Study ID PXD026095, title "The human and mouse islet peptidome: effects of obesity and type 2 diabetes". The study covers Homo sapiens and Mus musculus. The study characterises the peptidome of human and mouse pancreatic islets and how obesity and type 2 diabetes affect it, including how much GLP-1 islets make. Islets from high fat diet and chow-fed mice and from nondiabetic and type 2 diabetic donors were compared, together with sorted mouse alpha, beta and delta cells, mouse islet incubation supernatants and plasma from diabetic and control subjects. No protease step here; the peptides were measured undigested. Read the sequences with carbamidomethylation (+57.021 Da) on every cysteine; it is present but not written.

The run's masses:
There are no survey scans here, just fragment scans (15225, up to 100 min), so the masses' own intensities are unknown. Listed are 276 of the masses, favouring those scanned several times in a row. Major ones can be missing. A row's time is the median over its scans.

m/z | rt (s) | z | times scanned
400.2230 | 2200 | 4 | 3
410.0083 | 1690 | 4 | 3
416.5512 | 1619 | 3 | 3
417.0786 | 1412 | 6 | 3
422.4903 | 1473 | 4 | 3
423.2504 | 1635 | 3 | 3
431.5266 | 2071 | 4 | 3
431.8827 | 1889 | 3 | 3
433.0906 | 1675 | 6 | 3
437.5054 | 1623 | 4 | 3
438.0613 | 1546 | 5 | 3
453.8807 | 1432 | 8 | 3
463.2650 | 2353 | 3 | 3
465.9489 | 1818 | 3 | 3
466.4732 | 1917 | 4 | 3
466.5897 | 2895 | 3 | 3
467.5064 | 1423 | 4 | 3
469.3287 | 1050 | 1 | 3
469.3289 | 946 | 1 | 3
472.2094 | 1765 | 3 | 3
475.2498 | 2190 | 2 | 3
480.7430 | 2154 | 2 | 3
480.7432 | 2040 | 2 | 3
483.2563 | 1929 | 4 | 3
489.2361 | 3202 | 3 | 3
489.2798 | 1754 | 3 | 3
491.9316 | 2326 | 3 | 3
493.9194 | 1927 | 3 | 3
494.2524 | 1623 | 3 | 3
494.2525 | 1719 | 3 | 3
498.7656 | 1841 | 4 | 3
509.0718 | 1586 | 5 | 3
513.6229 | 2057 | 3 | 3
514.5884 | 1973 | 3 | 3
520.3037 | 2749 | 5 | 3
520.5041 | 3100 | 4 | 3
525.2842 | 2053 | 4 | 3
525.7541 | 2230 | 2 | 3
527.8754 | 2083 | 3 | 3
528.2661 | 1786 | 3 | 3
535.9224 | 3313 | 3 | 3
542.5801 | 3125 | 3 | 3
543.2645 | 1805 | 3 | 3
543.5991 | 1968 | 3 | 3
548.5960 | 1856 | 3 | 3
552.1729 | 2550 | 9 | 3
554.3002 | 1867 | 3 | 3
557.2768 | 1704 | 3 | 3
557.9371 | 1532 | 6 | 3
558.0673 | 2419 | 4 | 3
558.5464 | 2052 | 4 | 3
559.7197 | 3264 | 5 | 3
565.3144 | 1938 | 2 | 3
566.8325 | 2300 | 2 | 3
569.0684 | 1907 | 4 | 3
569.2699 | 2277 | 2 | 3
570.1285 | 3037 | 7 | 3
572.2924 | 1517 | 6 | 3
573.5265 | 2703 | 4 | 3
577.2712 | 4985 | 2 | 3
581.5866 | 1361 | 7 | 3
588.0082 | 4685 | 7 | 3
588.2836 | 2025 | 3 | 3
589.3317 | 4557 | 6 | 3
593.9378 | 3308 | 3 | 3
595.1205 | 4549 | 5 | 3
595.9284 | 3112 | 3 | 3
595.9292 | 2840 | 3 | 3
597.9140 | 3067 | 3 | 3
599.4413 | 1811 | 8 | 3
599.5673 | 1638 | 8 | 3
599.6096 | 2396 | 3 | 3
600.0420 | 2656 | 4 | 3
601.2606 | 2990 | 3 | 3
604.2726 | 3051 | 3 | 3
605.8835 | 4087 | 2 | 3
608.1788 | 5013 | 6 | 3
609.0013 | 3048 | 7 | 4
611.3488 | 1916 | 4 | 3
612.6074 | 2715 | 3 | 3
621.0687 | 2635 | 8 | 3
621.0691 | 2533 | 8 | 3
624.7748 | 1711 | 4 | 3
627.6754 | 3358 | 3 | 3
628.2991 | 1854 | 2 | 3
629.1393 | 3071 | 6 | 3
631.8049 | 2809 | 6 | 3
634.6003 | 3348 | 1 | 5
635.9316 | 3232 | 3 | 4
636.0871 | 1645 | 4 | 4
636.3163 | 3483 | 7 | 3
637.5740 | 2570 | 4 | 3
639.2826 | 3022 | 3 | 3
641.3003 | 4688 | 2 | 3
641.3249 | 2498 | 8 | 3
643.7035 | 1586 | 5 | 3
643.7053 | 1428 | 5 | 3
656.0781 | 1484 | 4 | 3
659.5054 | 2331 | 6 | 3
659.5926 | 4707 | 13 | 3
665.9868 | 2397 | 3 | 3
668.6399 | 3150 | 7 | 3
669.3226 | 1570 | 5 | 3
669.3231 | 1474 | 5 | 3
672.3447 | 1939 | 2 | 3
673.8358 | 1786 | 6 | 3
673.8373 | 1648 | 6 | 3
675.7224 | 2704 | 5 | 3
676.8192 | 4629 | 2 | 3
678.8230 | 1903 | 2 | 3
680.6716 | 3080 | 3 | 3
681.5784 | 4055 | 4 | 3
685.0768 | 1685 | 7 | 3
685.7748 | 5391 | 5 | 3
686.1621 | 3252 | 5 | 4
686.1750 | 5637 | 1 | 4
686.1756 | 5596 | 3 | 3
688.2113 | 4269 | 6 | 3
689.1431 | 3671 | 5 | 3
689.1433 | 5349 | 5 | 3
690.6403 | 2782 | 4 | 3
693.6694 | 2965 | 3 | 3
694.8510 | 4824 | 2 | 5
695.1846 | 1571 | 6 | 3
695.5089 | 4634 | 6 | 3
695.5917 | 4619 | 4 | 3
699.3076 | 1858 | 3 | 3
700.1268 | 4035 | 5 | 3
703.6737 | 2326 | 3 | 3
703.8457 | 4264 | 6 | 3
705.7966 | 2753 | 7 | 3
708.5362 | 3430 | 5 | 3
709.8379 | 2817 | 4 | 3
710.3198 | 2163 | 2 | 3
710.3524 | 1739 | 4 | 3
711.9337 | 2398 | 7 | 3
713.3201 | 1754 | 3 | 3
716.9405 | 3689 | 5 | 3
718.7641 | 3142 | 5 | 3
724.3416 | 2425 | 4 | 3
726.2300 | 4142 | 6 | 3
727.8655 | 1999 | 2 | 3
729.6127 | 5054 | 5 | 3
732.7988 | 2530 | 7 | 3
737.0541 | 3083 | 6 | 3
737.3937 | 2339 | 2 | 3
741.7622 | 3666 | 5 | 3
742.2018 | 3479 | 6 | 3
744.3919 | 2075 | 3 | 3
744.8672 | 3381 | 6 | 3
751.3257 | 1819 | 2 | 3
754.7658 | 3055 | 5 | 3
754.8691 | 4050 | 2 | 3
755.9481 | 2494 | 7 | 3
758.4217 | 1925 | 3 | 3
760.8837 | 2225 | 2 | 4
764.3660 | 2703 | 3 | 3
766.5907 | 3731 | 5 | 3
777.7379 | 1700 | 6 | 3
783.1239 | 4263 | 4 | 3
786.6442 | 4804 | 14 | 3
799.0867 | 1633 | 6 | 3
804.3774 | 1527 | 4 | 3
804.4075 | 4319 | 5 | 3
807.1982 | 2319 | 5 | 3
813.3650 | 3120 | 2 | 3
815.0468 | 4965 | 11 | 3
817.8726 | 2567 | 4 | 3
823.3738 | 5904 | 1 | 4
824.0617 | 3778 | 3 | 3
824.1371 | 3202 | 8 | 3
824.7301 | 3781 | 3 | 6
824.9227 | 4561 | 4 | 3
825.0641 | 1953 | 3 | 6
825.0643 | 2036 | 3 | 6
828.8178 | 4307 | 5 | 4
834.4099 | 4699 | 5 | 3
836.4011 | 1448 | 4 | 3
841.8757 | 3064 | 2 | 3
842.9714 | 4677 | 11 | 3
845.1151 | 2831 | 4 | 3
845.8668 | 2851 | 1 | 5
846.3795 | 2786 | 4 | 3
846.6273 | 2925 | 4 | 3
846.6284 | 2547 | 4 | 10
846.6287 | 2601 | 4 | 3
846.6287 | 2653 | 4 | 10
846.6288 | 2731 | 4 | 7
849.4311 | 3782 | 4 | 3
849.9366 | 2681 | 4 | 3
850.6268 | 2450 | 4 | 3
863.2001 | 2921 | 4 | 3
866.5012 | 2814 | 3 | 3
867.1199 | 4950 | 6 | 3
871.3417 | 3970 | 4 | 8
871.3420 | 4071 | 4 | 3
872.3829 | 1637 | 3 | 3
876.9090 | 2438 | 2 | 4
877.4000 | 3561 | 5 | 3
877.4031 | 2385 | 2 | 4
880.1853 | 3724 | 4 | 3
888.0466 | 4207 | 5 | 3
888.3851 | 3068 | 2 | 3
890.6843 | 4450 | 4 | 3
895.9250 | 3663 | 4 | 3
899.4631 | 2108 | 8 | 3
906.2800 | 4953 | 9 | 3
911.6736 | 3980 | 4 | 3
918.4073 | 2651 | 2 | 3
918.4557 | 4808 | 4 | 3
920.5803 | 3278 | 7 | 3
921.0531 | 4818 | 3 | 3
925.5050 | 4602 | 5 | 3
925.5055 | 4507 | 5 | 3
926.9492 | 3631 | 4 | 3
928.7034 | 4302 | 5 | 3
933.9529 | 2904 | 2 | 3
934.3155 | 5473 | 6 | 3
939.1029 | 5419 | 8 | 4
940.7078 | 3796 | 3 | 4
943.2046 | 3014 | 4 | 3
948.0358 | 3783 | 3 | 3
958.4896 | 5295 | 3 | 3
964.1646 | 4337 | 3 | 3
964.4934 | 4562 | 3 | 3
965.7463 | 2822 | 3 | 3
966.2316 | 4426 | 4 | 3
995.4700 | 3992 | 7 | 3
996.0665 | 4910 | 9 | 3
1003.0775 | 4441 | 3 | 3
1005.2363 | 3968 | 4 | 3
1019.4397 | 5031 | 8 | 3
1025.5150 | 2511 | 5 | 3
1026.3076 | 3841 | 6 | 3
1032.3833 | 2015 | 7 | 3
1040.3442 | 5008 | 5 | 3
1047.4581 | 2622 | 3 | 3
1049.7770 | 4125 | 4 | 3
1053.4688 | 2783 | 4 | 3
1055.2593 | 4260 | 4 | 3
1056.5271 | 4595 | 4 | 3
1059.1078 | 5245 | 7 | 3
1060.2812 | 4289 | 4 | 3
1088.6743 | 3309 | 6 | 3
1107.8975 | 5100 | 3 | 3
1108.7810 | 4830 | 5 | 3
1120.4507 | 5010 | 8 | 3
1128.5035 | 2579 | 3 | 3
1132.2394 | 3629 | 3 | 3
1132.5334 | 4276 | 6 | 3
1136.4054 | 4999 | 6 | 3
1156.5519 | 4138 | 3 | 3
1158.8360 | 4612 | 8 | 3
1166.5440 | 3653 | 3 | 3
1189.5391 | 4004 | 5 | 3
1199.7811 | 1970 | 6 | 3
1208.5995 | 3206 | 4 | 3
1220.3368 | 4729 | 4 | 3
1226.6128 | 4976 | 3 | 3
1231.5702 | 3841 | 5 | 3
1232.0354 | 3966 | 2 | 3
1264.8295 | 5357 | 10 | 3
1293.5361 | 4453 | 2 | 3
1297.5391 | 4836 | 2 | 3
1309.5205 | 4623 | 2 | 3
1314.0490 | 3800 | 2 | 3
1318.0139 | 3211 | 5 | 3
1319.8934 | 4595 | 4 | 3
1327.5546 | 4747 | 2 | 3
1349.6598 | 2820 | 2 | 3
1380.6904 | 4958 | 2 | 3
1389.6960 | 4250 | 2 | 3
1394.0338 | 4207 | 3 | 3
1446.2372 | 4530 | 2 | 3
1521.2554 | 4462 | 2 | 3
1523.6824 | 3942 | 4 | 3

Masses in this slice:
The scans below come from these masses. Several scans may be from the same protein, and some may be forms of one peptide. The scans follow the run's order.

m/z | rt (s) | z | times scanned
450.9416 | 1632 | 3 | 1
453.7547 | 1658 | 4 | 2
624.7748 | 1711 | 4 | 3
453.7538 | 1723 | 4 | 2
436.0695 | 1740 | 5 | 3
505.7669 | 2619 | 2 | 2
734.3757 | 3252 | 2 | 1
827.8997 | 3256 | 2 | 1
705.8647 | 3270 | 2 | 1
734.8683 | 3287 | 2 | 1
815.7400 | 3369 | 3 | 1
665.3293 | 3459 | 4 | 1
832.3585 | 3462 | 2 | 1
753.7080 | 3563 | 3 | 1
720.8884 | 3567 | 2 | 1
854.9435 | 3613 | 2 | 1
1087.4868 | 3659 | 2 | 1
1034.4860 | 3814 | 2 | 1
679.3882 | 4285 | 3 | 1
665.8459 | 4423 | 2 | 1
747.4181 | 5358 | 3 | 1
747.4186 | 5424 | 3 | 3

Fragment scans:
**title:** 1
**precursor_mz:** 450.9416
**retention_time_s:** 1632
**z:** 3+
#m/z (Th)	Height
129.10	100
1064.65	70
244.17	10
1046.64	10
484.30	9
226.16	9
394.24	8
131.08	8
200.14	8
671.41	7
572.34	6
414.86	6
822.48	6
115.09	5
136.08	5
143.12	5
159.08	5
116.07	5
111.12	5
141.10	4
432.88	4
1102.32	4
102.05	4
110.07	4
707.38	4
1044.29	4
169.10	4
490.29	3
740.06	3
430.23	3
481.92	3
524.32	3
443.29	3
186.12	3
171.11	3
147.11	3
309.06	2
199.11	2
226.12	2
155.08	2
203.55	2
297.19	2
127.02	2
Hits:
  SAKPPAKVEAKPK [0.99]
Ion assignments: immonium E 102.05 | y1-H2O 129.10 | a2 131.08 | y1 147.11 | b2 159.08 | y2-H2O 226.16 | y2 244.17 | int AKP 297.19 | int AKPP 394.24 | y4 443.29 | y9(2+) 484.30 | b10(2+) 490.29 | y10-NH3(2+) 524.32 | y5 572.34 | y6 671.41 | y10-H2O 1046.64 | y10 1064.65

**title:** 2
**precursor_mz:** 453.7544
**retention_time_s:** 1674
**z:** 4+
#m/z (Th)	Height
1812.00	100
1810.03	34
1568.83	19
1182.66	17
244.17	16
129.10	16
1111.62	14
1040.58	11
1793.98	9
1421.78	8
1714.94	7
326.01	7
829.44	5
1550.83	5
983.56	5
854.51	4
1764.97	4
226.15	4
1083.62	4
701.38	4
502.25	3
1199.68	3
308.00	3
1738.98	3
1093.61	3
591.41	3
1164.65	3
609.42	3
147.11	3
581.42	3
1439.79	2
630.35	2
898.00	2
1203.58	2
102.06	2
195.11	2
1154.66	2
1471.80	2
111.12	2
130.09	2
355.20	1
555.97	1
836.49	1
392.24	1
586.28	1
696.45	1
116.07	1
Hits:
  PKRKVSSAEGAAKEEPK [0.99]
Ion assignments: immonium E 102.06 | y1-H2O 129.10 | y1-NH3 130.09 | y1 147.11 | b2 226.15 | y2 244.17 | y3-H2O 355.20 | b7(2+) 392.24 | y4 502.25 | b16(3+) 555.97 | a5 581.42 | b5-H2O 591.41 | b5 609.42 | y5 630.35 | b6 696.45 | y6 701.38 | y8 829.44 | b8 854.51 | b9 983.56 | b10 1040.58 | a11 1083.62 | b11-H2O 1093.61 | b11 1111.62 | a12 1154.66 | b12-H2O 1164.65 | b12 1182.66 | y12 1203.58 | b14-H2O 1421.78 | b14 1439.79 | b15-H2O 1550.83 | b15 1568.83 | y16 1714.94 | precursor 1812.00

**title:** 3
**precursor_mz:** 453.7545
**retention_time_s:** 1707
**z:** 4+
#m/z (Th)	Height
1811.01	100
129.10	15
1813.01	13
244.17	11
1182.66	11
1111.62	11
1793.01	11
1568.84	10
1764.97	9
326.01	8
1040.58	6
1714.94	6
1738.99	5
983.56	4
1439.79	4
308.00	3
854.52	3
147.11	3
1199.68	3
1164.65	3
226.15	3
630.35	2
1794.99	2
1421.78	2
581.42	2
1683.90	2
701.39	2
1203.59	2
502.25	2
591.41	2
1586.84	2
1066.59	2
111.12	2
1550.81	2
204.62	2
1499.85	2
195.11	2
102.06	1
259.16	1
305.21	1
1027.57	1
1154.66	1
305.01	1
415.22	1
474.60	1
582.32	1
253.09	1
Same precursor as scan 2. The peaks in common include that scan's b15, y1, y2, y4, y5, y6, y12 and y16.
Hits:
  PKRKVSSAEGAAKEEPK [0.99]
Ion assignments: immonium E 102.06 | y1-H2O 129.10 | y1 147.11 | b2 226.15 | y2 244.17 | b5(2+) 305.21 | y8(2+) 415.22 | y4 502.25 | b5-H2O 591.41 | y5 630.35 | y6 701.39 | b8 854.52 | b9 983.56 | b10 1040.58 | b11 1111.62 | a12 1154.66 | b12-H2O 1164.65 | b12 1182.66 | y12 1203.59 | b14-H2O 1421.78 | b14 1439.79 | b15-H2O 1550.81 | b15 1568.84 | y15 1586.84 | y16 1714.94

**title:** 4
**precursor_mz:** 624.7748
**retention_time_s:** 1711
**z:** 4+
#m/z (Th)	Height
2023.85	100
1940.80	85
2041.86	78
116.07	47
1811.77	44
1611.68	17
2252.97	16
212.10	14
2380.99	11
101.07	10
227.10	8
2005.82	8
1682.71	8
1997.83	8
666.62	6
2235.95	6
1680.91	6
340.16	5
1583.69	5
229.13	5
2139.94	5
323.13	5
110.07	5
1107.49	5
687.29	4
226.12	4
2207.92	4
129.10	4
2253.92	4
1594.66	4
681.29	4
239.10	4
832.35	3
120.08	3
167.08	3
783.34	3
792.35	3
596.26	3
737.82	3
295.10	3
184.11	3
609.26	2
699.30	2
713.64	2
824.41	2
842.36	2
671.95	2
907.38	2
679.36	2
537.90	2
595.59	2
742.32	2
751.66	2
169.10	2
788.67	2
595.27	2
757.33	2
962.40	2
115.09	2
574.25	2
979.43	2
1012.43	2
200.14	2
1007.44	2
Hits:
  DRSASGNSGFQHETHAEETPNQP [0.99]
Ion assignments: immonium Q 101.07 | immonium H 110.07 | y1 116.07 | immonium F 120.08 | int PN-CO 184.11 | int PN 212.10 | y2-H2O 226.12 | y2-NH3 227.10 | y3-H2O 340.16 | b15(3+) 537.90 | b6 574.25 | b19(3+) 681.29 | b13(2+) 687.29 | b20(3+) 713.64 | b14(2+) 737.82 | y21(3+) 742.32 | b21(3+) 751.66 | b8-H2O 757.33 | b9 832.35 | b10-NH3 962.40 | b10 979.43 | b19-H2O(2+) 1012.43 | b11 1107.49 | a15 1583.69 | b15-NH3 1594.66 | b15 1611.68 | b16 1682.71 | b17 1811.77 | b18 1940.80 | b19-H2O 2023.85 | b19 2041.86 | y21-NH3 2207.92 | b21-NH3 2235.95 | b21 2252.97 | b22 2380.99

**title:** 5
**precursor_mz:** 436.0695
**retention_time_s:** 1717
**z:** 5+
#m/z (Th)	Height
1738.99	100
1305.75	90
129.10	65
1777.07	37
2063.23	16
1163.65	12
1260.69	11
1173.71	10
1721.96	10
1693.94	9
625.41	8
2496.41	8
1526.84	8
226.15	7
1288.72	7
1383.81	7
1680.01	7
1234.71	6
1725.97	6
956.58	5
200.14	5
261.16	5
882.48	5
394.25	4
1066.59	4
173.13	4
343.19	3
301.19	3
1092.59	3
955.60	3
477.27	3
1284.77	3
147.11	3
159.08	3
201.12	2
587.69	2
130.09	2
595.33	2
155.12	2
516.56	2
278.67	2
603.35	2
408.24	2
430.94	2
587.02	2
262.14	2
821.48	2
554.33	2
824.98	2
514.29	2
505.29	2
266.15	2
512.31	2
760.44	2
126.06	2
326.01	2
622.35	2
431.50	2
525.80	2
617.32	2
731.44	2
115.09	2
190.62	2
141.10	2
Hits:
  LSAKPPAKVEAKPKKAAAKDK [0.99]
Ion assignments: y1-H2O 129.10 | y1-NH3 130.09 | y1 147.11 | a2 173.13 | b2 201.12 | y2 262.14 | y6 603.35 | y7 731.44 | y9 956.58 | y12 1284.77 | y13 1383.81 | y16 1680.01 | y17 1777.07 | y20 2063.23

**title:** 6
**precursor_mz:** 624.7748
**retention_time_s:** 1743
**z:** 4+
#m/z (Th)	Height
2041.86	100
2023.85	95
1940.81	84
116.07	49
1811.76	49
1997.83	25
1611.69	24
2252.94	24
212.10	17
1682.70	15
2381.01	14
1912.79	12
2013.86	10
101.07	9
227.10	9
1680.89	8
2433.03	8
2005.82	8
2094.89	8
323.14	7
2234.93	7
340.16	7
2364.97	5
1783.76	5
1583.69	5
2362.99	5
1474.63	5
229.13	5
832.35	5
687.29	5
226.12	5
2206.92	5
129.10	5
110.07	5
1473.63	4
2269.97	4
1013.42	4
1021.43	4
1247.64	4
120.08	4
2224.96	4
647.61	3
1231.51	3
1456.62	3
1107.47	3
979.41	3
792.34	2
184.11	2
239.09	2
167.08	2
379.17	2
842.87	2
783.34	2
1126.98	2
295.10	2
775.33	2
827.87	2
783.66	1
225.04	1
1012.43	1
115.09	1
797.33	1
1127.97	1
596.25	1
Same precursor as scan 4. Recurring here: that scan's b13(2+), b15, b17, b18, b19, b21, b22 and y1.
Hits:
  DRSASGNSGFQHETHAEETPNQP [0.99]
Ion assignments: immonium Q 101.07 | immonium H 110.07 | y1 116.07 | immonium F 120.08 | int PN-CO 184.11 | int PN 212.10 | y2-H2O 226.12 | y2-NH3 227.10 | y3-H2O 340.16 | b8-H2O(2+) 379.17 | b18(3+) 647.61 | b13(2+) 687.29 | b8 775.33 | y7-NH3 797.33 | b9 832.35 | b10 979.41 | b19-H2O(2+) 1012.43 | b19(2+) 1021.43 | b11 1107.47 | b21(2+) 1126.98 | b14-H2O 1456.62 | b14 1474.63 | a15 1583.69 | b15 1611.69 | a17 1783.76 | b17 1811.76 | b18 1940.81 | a19 2013.86 | b19-H2O 2023.85 | b19 2041.86 | y21-H2O 2206.92 | y21 2224.96 | b21-H2O 2234.93 | b21 2252.94 | b22-H2O 2362.99 | b22 2381.01

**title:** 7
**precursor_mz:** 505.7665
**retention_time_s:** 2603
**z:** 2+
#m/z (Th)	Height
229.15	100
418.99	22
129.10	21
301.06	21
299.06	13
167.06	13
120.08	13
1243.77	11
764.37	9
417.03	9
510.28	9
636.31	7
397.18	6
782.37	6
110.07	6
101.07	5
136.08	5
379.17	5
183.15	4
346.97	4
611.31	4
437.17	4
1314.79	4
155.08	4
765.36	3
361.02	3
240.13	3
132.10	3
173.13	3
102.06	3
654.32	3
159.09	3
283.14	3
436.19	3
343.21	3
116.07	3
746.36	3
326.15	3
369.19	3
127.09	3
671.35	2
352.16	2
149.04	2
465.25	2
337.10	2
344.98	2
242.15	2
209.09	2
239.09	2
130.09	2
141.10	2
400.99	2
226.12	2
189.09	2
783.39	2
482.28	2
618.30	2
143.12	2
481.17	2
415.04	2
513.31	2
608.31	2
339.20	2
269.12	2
Hits:
  GGGPGAGSLQPL [0.98]
Ion assignments: immonium Q 101.07 | y1 132.10 | int PGA 226.12 | y2 229.15 | b4 269.12 | int GPGA 283.14 | b5 326.15 | y3-H2O 339.20 | a6 369.19 | b6-H2O 379.17 | b6 397.18 | b7-H2O 436.19 | b9-H2O 636.31 | b9 654.32 | b10-H2O 764.37 | b10 782.37

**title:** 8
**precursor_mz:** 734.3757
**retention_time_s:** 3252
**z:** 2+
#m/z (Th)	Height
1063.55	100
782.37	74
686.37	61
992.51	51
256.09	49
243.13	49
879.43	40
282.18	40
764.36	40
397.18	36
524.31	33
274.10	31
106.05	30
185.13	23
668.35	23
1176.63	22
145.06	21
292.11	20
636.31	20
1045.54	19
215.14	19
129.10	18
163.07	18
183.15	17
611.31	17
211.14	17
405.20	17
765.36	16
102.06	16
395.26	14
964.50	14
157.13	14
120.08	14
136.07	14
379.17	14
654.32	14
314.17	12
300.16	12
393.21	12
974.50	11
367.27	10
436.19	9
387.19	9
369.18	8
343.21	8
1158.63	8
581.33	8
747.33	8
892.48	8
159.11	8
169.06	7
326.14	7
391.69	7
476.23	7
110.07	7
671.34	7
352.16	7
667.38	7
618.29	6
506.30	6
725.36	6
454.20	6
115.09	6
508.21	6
Compared with scan 7, this peptide measures about 457.22 Da heavier. Recurring here: that scan's b5, b6, b9 and b10. Moved by the same mass: that scan's y2 to 686.37 (y7 here).
Hits:
  GGGPGAGSLQPLALEGS [0.99]
Ion assignments: immonium E 102.06 | y1 106.05 | y2-H2O 145.06 | int LA-CO 157.13 | y2 163.07 | int PL-CO 183.15 | int LA 185.13 | int PL 211.14 | int LE-CO 215.14 | int LE 243.13 | y3-H2O 274.10 | int PLA 282.18 | y3 292.11 | int LEG 300.16 | int ALE 314.17 | b5 326.14 | a6 369.18 | b6-H2O 379.17 | y4-H2O 387.19 | int PLAL 395.26 | b6 397.18 | y4 405.20 | b7-H2O 436.19 | b7 454.20 | y5 476.23 | int PLALE 524.31 | int PLALEG 581.33 | b9-H2O 636.31 | b9 654.32 | y7-H2O 668.35 | y7 686.37 | b10-H2O 764.36 | b10 782.37 | b11 879.43 | b12-H2O 974.50 | b12 992.51 | b13-H2O 1045.54 | b13 1063.55 | b14-H2O 1158.63 | b14 1176.63

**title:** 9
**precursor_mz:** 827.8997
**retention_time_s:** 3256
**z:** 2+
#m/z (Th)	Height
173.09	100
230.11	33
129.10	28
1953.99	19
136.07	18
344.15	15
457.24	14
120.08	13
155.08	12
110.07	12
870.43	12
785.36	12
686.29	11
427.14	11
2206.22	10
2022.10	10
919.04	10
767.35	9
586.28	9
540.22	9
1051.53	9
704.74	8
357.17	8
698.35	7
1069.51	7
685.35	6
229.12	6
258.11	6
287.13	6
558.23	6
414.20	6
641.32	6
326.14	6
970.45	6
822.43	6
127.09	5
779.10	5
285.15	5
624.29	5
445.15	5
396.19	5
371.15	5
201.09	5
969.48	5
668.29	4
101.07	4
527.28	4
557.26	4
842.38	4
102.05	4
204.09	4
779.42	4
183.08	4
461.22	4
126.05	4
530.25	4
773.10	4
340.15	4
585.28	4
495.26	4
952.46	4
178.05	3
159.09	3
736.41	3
Hits:
  EAEDLQVGQVELGGGPG [0.99]
Ion assignments: immonium Q 101.07 | a1 102.05 | y2-H2O 155.08 | y2 173.09 | b2-H2O 183.08 | b2 201.09 | int DL 229.12 | y3 230.11 | int QVG 285.15 | y4 287.13 | y5 344.15 | int DLQ 357.17 | int GQVE 414.20 | b4-H2O 427.14 | b4 445.15 | y6 457.24 | a5 530.25 | b5-H2O 540.22 | b5 558.23 | y7 586.28 | b6-H2O 668.29 | y8 685.35 | b6 686.29 | b7-H2O 767.35 | b7 785.36 | b8 842.38 | y10 870.43 | y11-NH3 952.46 | y11 969.48 | b9 970.45 | b10 1069.51

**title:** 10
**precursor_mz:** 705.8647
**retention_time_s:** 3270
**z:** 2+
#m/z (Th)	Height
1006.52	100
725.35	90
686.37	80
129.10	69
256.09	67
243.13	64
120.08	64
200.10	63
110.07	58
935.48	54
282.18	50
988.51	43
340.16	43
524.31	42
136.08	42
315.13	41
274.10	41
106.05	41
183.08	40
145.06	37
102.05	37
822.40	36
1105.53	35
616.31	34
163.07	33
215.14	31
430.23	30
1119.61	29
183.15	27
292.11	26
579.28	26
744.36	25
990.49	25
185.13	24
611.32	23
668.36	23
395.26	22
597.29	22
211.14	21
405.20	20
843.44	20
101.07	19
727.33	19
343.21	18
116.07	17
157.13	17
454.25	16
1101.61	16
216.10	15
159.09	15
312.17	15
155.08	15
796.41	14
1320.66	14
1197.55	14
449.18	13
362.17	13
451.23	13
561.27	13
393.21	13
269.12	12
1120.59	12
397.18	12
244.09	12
Compared with scan 8, this peptide measures about 57.02 Da lighter. Recurring here: that scan's y1, y2, y3, y4 and y7. Moved by the same mass: scan 8's b5 to 269.12 (b4 here), b6 to 340.16 (b5 here), b7 to 397.18 (b6 here), b9 to 597.29 (b8 here), b10 to 725.35 (b9 here).
Hits:
  GGPGAGSLQPLALEGS [0.99]
Ion assignments: immonium Q 101.07 | immonium E 102.05 | y1 106.05 | y2-H2O 145.06 | y2 163.07 | int AGS 216.10 | b4 269.12 | y3-H2O 274.10 | int PLA 282.18 | y3 292.11 | a5 312.17 | b5 340.16 | int PLAL 395.26 | b6 397.18 | y4 405.20 | int PLALE 524.31 | b8-H2O 579.28 | b8 597.29 | y7-H2O 668.36 | y7 686.37 | b9 725.35 | y8-H2O 796.41 | b10 822.40 | b11 935.48 | b12-H2O 988.51 | b12 1006.52 | b13-H2O 1101.61 | b13 1119.61

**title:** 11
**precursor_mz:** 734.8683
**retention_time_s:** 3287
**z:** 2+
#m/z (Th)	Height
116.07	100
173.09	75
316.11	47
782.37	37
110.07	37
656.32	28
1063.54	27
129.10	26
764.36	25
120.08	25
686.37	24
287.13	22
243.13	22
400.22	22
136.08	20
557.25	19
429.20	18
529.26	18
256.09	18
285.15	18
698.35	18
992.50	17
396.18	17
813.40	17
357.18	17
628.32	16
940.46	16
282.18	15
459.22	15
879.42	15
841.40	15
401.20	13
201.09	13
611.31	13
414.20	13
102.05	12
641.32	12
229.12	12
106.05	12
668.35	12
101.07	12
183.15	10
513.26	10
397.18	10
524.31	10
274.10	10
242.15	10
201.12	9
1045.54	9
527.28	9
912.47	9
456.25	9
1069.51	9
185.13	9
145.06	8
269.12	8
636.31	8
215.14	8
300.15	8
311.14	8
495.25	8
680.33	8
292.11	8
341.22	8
Hits:
  AEDLQVGQVELGGGP [0.99]
Ion assignments: immonium Q 101.07 | immonium E 102.05 | y1 116.07 | y2 173.09 | b2 201.09 | y4-H2O 269.12 | int QVG 285.15 | y4 287.13 | int ELG 300.15 | b3 316.11 | int LQV 341.22 | int DLQ 357.18 | y5 400.22 | a4 401.20 | int GQVE 414.20 | b4 429.20 | int DLQV 456.25 | y6 529.26 | b5 557.25 | y7 628.32 | b6 656.32 | y9 813.40 | b8 841.40 | y10 912.47 | b10 1069.51

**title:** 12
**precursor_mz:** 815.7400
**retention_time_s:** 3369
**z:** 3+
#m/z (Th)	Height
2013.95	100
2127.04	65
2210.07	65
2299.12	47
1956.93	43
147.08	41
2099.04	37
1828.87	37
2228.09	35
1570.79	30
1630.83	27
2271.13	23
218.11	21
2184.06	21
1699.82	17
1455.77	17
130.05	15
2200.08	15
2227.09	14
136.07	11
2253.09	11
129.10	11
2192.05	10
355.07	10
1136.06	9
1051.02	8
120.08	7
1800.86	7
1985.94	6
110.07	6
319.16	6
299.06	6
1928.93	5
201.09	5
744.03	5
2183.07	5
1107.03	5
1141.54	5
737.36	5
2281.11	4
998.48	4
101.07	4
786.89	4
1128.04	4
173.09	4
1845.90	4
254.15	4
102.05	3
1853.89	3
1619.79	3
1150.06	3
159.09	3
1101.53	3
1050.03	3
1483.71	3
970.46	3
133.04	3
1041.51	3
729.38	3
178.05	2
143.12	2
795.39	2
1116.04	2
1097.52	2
Hits:
  (+42.01)-MEKLRRVLSGQDDEEQGLTAQ [0.90]
Ion assignments: immonium Q 101.07 | immonium E 102.05 | y1-NH3 130.05 | y1 147.08 | int TA 173.09 | y2-NH3 201.09 | y2 218.11 | y3 319.16 | b16-NH3(2+) 970.46 | b17-H2O(2+) 998.48 | b20-NH3(2+) 1141.54 | b20(2+) 1150.06 | b12 1455.77 | b13 1570.79 | b14 1699.82 | b15 1828.87 | a16 1928.93 | b16 1956.93 | b17 2013.95 | a18 2099.04 | b18 2127.04 | a19 2200.08 | b19-H2O 2210.07 | b19 2228.09 | a20 2271.13 | b20-H2O 2281.11 | b20 2299.12

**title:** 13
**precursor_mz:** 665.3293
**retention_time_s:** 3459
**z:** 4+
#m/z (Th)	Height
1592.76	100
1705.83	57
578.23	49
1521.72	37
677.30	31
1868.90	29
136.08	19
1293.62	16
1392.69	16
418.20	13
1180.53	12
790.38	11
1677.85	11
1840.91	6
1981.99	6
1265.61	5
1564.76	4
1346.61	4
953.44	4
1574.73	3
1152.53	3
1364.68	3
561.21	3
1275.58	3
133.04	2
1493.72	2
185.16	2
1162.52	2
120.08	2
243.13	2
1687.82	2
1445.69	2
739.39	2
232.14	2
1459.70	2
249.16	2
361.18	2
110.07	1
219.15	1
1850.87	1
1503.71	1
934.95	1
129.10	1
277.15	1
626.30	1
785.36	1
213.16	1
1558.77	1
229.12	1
Hits:
  FVNQHLCGSHLVEALYLVCGERG [0.99]
Ion assignments: immonium H 110.07 | immonium F 120.08 | immonium C(cam) 133.04 | immonium Y 136.08 | int LV-CO 185.16 | int LV 213.16 | a2 219.15 | int VE 229.12 | y2 232.14 | int LY-CO 249.16 | int LY 277.15 | b3 361.18 | y4 418.20 | y5-NH3 561.21 | y5 578.23 | b5 626.30 | y6 677.30 | b6 739.39 | y7 790.38 | b16(2+) 934.95 | y8 953.44 | a10 1152.53 | b10-H2O 1162.52 | b10 1180.53 | a11 1265.61 | b11 1293.62 | a12 1364.68 | b12 1392.69 | a13 1493.72 | b13-H2O 1503.71 | b13 1521.72 | a14 1564.76 | b14 1592.76 | a15 1677.85 | b15-H2O 1687.82 | b15 1705.83 | a16 1840.91 | b16 1868.90 | b17 1981.99

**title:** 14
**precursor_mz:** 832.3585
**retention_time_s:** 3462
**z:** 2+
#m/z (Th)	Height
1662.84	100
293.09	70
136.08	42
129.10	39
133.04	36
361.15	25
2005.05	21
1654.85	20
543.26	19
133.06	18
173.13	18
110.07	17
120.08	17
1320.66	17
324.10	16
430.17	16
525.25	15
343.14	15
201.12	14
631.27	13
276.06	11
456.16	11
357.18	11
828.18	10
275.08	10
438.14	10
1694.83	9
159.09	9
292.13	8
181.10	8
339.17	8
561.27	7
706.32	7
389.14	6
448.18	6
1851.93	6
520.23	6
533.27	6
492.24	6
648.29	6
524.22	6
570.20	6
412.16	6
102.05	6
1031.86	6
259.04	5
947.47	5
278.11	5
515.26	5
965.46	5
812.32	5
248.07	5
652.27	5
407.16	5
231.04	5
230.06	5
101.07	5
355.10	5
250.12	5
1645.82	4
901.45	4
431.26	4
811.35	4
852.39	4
Hits:
  SICSLYQLENYCN [0.99]
Ion assignments: immonium Q 101.07 | immonium E 102.05 | immonium C(cam) 133.04 | y1 133.06 | immonium Y 136.08 | a2 173.13 | b2 201.12 | y2-H2O 275.08 | y2-NH3 276.06 | y2 293.09 | int LEN-H2O 339.17 | b3-H2O 343.14 | int LEN 357.18 | b3 361.15 | int ENY-H2O 389.14 | int ENY 407.16 | b4-H2O 430.17 | y3-H2O 438.14 | b4 448.18 | y3 456.16 | int SLYQ 492.24 | int LENY 520.23 | int CSLY 524.22 | a5 533.27 | b5-H2O 543.26 | b5 561.27 | y4 570.20 | b6-H2O 706.32 | y6 812.32 | b7 852.39 | b8-H2O 947.47 | b8 965.46

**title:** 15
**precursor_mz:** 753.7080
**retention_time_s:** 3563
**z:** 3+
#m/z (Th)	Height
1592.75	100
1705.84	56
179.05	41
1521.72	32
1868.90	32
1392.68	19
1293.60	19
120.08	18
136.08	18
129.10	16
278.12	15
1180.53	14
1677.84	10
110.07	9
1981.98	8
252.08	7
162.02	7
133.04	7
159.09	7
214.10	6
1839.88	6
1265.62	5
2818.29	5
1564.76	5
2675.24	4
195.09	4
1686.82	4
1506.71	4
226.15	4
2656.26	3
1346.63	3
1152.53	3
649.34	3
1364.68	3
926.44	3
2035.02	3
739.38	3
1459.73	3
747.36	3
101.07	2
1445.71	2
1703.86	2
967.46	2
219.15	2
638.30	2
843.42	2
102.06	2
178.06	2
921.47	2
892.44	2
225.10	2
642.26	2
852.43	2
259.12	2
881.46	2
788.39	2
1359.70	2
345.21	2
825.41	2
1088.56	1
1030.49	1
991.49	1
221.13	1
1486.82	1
Relative to scan 13, this peptide measures about 399.19 Da lighter. Recurring here: that scan's b10, b11, b12, b13, b14, b15, b16 and b17. Moved by the same mass: scan 13's y5 to 179.05 (y1 here), y6 to 278.12 (y2 here).
Hits:
  FVNQHLCGSHLVEALYLVC [0.99]
Ion assignments: immonium Q 101.07 | immonium E 102.06 | immonium H 110.07 | immonium F 120.08 | immonium C(cam) 133.04 | immonium Y 136.08 | y1 179.05 | a2 219.15 | int SH 225.10 | y2 278.12 | b11-H2O(2+) 638.30 | b6 739.38 | b16-NH3(2+) 926.44 | b17(2+) 991.49 | a10 1152.53 | b10 1180.53 | a11 1265.62 | b11 1293.60 | a12 1364.68 | b12 1392.68 | b13 1521.72 | a14 1564.76 | b14 1592.75 | a15 1677.84 | b15 1705.84 | b16 1868.90 | b17 1981.98

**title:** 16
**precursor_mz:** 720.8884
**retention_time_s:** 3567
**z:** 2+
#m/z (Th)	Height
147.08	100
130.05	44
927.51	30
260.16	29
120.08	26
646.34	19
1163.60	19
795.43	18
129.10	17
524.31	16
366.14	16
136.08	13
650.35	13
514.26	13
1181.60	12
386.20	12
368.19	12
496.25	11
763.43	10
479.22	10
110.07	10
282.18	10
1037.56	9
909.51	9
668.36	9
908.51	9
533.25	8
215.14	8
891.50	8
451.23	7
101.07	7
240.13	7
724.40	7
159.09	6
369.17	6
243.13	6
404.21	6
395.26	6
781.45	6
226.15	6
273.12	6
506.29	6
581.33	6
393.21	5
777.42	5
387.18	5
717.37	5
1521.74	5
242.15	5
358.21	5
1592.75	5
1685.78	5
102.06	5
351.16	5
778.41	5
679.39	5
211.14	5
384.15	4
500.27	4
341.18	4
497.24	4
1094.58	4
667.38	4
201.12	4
Hits:
  GAGSLQPLALEGSLQ [0.99]
Ion assignments: a2 101.07 | immonium E 102.06 | y1-NH3 130.05 | y1 147.08 | int SL 201.12 | int PL 211.14 | y2-H2O 242.15 | y2-NH3 243.13 | y2 260.16 | b4 273.12 | int PLA 282.18 | a5 358.21 | b5-H2O 368.19 | b5 386.20 | y4-NH3 387.18 | int PLAL 395.26 | y4 404.21 | b6-H2O 496.25 | b6-NH3 497.24 | b6 514.26 | int PLALE 524.31 | y5 533.25 | int PLALEG 581.33 | y6 646.34 | y7 717.37 | b8 724.40 | b9-H2O 777.42 | b9-NH3 778.41 | b9 795.43 | b10-NH3 891.50 | b10 908.51 | y9-H2O 909.51 | y9 927.51 | b11 1037.56 | b12 1094.58 | b13-H2O 1163.60 | b13 1181.60

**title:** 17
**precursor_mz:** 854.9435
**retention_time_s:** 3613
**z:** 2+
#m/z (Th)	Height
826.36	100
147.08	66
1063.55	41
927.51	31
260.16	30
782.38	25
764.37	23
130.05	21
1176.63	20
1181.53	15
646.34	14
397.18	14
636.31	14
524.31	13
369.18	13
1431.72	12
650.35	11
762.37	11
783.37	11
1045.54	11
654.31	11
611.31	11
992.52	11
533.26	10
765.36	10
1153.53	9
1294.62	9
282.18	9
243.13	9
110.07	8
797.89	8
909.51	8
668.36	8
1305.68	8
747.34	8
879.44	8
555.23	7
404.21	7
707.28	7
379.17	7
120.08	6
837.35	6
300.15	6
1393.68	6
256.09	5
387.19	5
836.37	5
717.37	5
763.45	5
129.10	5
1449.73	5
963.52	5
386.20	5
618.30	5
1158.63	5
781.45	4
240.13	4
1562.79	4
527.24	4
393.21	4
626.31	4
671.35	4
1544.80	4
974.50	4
Relative to scan 8, this peptide measures about 241.14 Da heavier. Shared peaks include scan 8's b6, b9, b10, b11, b12, b13 and b14. Shifted by that mass: that scan's y2 to 404.21 (y4 here), y3 to 533.26 (y5 here), y4 to 646.34 (y6 here), y5 to 717.37 (y7 here), y7 to 927.51 (y9 here).
Hits:
  GGGPGAGSLQPLALEGSLQ [0.99]
Ion assignments: y1-NH3 130.05 | y1 147.08 | y2-NH3 243.13 | y2 260.16 | int PLA 282.18 | int LEG 300.15 | b6-H2O 379.17 | y4-H2O 386.20 | y4-NH3 387.19 | b6 397.18 | y4 404.21 | int PLALE 524.31 | y5 533.26 | b9-H2O 636.31 | y6 646.34 | b9 654.31 | y7 717.37 | b10-H2O 764.37 | b10-NH3 765.36 | b10 782.38 | b11 879.44 | y9-H2O 909.51 | y9 927.51 | b12-H2O 974.50 | b12 992.52 | b13-H2O 1045.54 | b13 1063.55 | b14-H2O 1158.63 | b14 1176.63 | b15 1305.68 | b17-H2O 1431.72 | b17 1449.73 | b18-H2O 1544.80 | b18 1562.79

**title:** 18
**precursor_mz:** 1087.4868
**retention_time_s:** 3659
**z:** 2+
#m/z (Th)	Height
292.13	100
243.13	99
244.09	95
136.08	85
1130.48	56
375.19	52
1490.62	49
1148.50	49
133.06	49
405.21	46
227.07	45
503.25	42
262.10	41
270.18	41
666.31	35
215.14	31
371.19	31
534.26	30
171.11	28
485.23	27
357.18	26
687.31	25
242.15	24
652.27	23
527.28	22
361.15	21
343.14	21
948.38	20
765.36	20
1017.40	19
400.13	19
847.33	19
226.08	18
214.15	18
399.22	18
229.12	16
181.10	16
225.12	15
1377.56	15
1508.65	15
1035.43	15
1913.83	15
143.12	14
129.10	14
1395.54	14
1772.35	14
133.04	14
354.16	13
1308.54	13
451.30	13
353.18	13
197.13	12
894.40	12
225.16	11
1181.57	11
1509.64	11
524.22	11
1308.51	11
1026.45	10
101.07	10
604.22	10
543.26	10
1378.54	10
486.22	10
Hits:
  GIVEQCCTSICSLYQLEN [0.99]
Ion assignments: immonium Q 101.07 | immonium C(cam) 133.04 | y1 133.06 | immonium Y 136.08 | a2 143.12 | b2 171.11 | int QL-CO 214.15 | int LE-CO 215.14 | int LE-H2O 225.12 | int VE 229.12 | int QL 242.15 | int LE 243.13 | y2-H2O 244.09 | y2 262.10 | b3 270.18 | int YQ 292.13 | int SIC-H2O 343.14 | int QLE-H2O 353.18 | y3-H2O 357.18 | int SIC 361.15 | int QLE 371.19 | y3 375.19 | b4 399.22 | int LYQ 405.21 | y4-H2O 485.23 | y4-NH3 486.22 | y4 503.25 | int CSLY 524.22 | b5 527.28 | int YQLE 534.26 | y5 666.31 | b6 687.31 | b7 847.33 | b8 948.38 | b9-H2O 1017.40 | y8 1026.45 | b9 1035.43 | b10-H2O 1130.48 | b10 1148.50 | b11 1308.54 | b12-H2O 1377.56 | b12-NH3 1378.54 | b13-H2O 1490.62 | b13 1508.65

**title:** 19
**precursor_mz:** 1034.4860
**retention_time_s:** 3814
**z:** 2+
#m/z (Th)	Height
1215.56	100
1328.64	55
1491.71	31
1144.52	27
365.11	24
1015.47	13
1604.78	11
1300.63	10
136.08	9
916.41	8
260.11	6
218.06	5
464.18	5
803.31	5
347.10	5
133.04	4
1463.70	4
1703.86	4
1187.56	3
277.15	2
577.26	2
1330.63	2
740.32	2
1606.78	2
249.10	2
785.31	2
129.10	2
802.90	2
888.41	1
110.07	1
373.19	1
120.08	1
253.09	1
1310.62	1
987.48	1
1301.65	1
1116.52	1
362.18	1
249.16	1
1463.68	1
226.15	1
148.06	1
Hits:
  (-17.03)-QHLCGSHLVEALYLVCGE [0.99]
Ion assignments: immonium H 110.07 | immonium C(cam) 133.04 | immonium Y 136.08 | y1 148.06 | int CG 218.06 | b2 249.10 | int LY-CO 249.16 | int VC 260.11 | int LY 277.15 | y3-H2O 347.10 | b3 362.18 | y3 365.11 | int LVC 373.19 | y4 464.18 | y5 577.26 | y6 740.32 | b7-H2O 785.31 | b14(2+) 802.90 | a8 888.41 | b8 916.41 | a9 987.48 | b9 1015.47 | a10 1116.52 | b10 1144.52 | a11 1187.56 | b11 1215.56 | b12-H2O 1310.62 | b12 1328.64 | a13 1463.70 | b13 1491.71 | b14 1604.78 | b15 1703.86

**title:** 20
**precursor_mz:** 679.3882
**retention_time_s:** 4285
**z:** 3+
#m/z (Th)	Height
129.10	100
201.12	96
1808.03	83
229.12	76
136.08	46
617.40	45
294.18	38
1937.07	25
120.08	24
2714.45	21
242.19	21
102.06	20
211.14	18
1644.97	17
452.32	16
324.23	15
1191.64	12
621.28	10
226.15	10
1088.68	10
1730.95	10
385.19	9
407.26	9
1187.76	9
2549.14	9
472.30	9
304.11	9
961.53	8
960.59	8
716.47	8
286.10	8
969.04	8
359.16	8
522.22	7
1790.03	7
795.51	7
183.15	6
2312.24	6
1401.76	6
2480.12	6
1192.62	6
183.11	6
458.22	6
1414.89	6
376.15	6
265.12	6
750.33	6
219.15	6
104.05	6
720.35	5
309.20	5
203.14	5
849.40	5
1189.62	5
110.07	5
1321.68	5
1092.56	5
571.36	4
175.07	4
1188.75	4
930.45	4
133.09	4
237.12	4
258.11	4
Hits:
  VEYTEQVVKLMVPLLKF [0.99]
Ion assignments: immonium E 102.06 | immonium M 104.05 | immonium F 120.08 | immonium Y 136.08 | int PL-CO 183.15 | a2 201.12 | int PL 211.14 | b2 229.12 | int YT-CO 237.12 | int KL 242.19 | int EQ 258.11 | int YT 265.12 | y2 294.18 | y5(2+) 309.20 | int PLL 324.23 | int TEQ 359.16 | y3 407.26 | int PLLK 452.32 | int TEQV 458.22 | int VKLM 472.30 | int YTEQ 522.22 | y5 617.40 | y6 716.47 | b6 750.33 | b7 849.40 | b8-H2O 930.45 | y8 960.59 | y16(2+) 969.04 | y9 1088.68 | y10 1187.76 | y12 1414.89 | y14 1644.97 | y15-H2O 1790.03 | y15 1808.03 | y16 1937.07

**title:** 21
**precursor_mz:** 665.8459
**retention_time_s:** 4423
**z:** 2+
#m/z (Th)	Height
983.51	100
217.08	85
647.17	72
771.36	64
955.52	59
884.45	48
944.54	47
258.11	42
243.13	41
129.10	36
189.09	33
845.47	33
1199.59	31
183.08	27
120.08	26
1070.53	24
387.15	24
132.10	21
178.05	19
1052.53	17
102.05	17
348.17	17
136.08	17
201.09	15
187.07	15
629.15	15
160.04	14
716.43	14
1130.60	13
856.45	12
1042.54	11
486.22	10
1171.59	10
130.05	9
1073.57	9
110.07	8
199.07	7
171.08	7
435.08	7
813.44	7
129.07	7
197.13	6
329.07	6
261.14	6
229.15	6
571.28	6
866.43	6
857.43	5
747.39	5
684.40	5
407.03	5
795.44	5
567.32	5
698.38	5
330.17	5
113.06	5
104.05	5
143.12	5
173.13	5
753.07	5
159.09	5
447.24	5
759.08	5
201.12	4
Hits:
  (+42.01)-SAGEVERLVSEL [0.99]
Ion assignments: a1 102.05 | int AG 129.07 | b1 130.05 | y1 132.10 | b2-H2O 183.08 | int GE 187.07 | int SE-CO 189.09 | int SE-H2O 199.07 | b2 201.09 | int SE 217.08 | y2-H2O 243.13 | b3 258.11 | y2 261.14 | y3-H2O 330.17 | y3 348.17 | b4 387.15 | y4 447.24 | b5 486.22 | y6 716.43 | b7 771.36 | y7 845.47 | a8 856.45 | b8-H2O 866.43 | b8 884.45 | y8 944.54 | a9 955.52 | b9 983.51 | b10-H2O 1052.53 | b10 1070.53 | y9 1073.57 | y10 1130.60 | a11 1171.59 | b11 1199.59

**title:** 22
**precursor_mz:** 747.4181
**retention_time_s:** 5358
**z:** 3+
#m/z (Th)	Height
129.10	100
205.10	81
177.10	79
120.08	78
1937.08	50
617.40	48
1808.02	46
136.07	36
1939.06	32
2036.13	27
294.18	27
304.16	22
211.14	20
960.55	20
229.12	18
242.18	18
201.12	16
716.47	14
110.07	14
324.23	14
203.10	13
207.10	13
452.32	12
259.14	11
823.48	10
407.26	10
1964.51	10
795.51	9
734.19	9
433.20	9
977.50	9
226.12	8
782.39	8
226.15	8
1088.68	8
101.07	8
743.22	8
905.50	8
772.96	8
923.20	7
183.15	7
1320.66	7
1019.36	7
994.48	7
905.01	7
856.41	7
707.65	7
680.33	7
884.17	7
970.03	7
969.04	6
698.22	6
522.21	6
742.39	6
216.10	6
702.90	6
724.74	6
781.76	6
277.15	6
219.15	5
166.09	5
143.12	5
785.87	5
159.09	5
Relative to scan 20, the neutral mass is about 204.09 Da heavier. Recurring here: scan 20's y2, y3, y5, y6, y9, y15, y16 and y16(2+). Moved by the same mass: that scan's b2 to 433.20 (b4 here).
Hits:
  GFVEYTEQVVKLMVPLLKF [0.99]
Ion assignments: immonium Q 101.07 | immonium F 120.08 | immonium Y 136.07 | y1 166.09 | a2 177.10 | int PL-CO 183.15 | int VE-CO 201.12 | b2 205.10 | int PL 211.14 | int VE 229.12 | int KL 242.18 | y2-NH3 277.15 | y2 294.18 | b3 304.16 | int PLL 324.23 | y3 407.26 | b4 433.20 | int PLLK 452.32 | int YTEQ 522.21 | y5 617.40 | y6 716.47 | y16(2+) 969.04 | y9 1088.68 | y15 1808.02 | y16 1937.08 | y17 2036.13

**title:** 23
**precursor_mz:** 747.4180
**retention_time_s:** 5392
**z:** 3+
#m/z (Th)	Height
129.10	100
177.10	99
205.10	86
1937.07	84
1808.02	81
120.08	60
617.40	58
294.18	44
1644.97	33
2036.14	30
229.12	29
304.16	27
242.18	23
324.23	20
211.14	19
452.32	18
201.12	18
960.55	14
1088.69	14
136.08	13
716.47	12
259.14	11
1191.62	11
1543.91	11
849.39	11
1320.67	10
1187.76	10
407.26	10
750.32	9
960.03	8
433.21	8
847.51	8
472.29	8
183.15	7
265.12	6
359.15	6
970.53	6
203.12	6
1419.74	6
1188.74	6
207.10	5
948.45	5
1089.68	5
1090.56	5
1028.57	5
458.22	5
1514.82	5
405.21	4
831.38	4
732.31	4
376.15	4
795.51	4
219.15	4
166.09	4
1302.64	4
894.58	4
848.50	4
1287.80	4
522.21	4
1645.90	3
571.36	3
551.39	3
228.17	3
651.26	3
The same precursor as scan 22. Recurring here: scan 22's y2, y3, y5, y6, y9, y15, y16 and y17.
Hits:
  GFVEYTEQVVKLMVPLLKF [0.99]
Ion assignments: immonium F 120.08 | immonium Y 136.08 | y1 166.09 | a2 177.10 | int PL-CO 183.15 | int VE-CO 201.12 | b2 205.10 | int PL 211.14 | int VK 228.17 | int VE 229.12 | int KL 242.18 | int YT 265.12 | y2 294.18 | b3 304.16 | int PLL 324.23 | int TEQ 359.15 | a4 405.21 | y3 407.26 | b4 433.21 | int PLLK 452.32 | int TEQV 458.22 | int VKLM 472.29 | int YTEQ 522.21 | y5 617.40 | y6 716.47 | y7 847.51 | y16-H2O(2+) 960.03 | y9 1088.69 | y13 1543.91 | y14 1644.97 | y15 1808.02 | y16 1937.07 | y17 2036.14

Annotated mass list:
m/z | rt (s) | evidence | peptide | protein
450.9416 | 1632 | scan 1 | SAKPPAKVEAKPK | HMGN1
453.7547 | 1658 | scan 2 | PKRKVSSAEGAAKEEPK | HMGN1
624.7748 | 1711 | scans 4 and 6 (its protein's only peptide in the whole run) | DRSASGNSGFQHETHAEETPNQP | CUZD1 (rests on one peptide)
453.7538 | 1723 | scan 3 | PKRKVSSAEGAAKEEPK | HMGN1
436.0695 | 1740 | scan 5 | LSAKPPAKVEAKPKKAAAKDK | HMGN1
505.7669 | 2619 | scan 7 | GGGPGAGSLQPL | INS
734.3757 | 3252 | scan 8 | GGGPGAGSLQPLALEGS | INS
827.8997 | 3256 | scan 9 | EAEDLQVGQVELGGGPG | INS
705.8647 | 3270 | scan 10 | GGPGAGSLQPLALEGS | INS
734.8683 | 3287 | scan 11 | AEDLQVGQVELGGGP | INS
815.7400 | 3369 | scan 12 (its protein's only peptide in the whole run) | (+42.01)-MEKLRRVLSGQDDEEQGLTAQ | SFT2D1 (rests on one peptide)
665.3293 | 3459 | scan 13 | FVNQHLCGSHLVEALYLVCGERG | INS (or a close relative)
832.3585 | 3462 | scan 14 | SICSLYQLENYCN | INS (or a close relative)
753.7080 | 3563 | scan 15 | FVNQHLCGSHLVEALYLVC | INS (or a close relative)
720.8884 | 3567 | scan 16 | GAGSLQPLALEGSLQ | INS
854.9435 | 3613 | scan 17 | GGGPGAGSLQPLALEGSLQ | INS
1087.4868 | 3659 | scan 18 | GIVEQCCTSICSLYQLEN | INS
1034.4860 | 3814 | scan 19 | (-17.03)-QHLCGSHLVEALYLVCGE | INS (or a close relative)
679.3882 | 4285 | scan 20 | VEYTEQVVKLMVPLLKF | IPO5 (or a close relative)
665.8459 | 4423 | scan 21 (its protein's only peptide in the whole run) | (+42.01)-SAGEVERLVSEL | FIP1L1 (rests on one peptide)
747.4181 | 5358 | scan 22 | GFVEYTEQVVKLMVPLLKF | IPO5 (or a close relative)
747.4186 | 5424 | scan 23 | GFVEYTEQVVKLMVPLLKF | IPO5 (or a close relative)

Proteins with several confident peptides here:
- Scans 1, 2, 3 and 5: 3 peptides of Non-histone chromosomal protein HMG-14 (HMGN1, P05114, Homo sapiens). These scans cover residues 2-18 and 24-44 of its 100 residues.
- Scans 7, 8, 9, 10, 11, 13, 14, 15, 16, 17, 18 and 19: 12 peptides of Insulin (INS, P01308, Homo sapiens). These scans cover residues 25-47, 57-87 and 90-110 of its 110 residues. 4 of the peptides could also come from a close relative.
- Scans 20, 22 and 23: 2 peptides of Importin-5 (IPO5, O00410, Homo sapiens). These scans cover residues 695-713 of its 1097 residues. Each could also come from a close relative.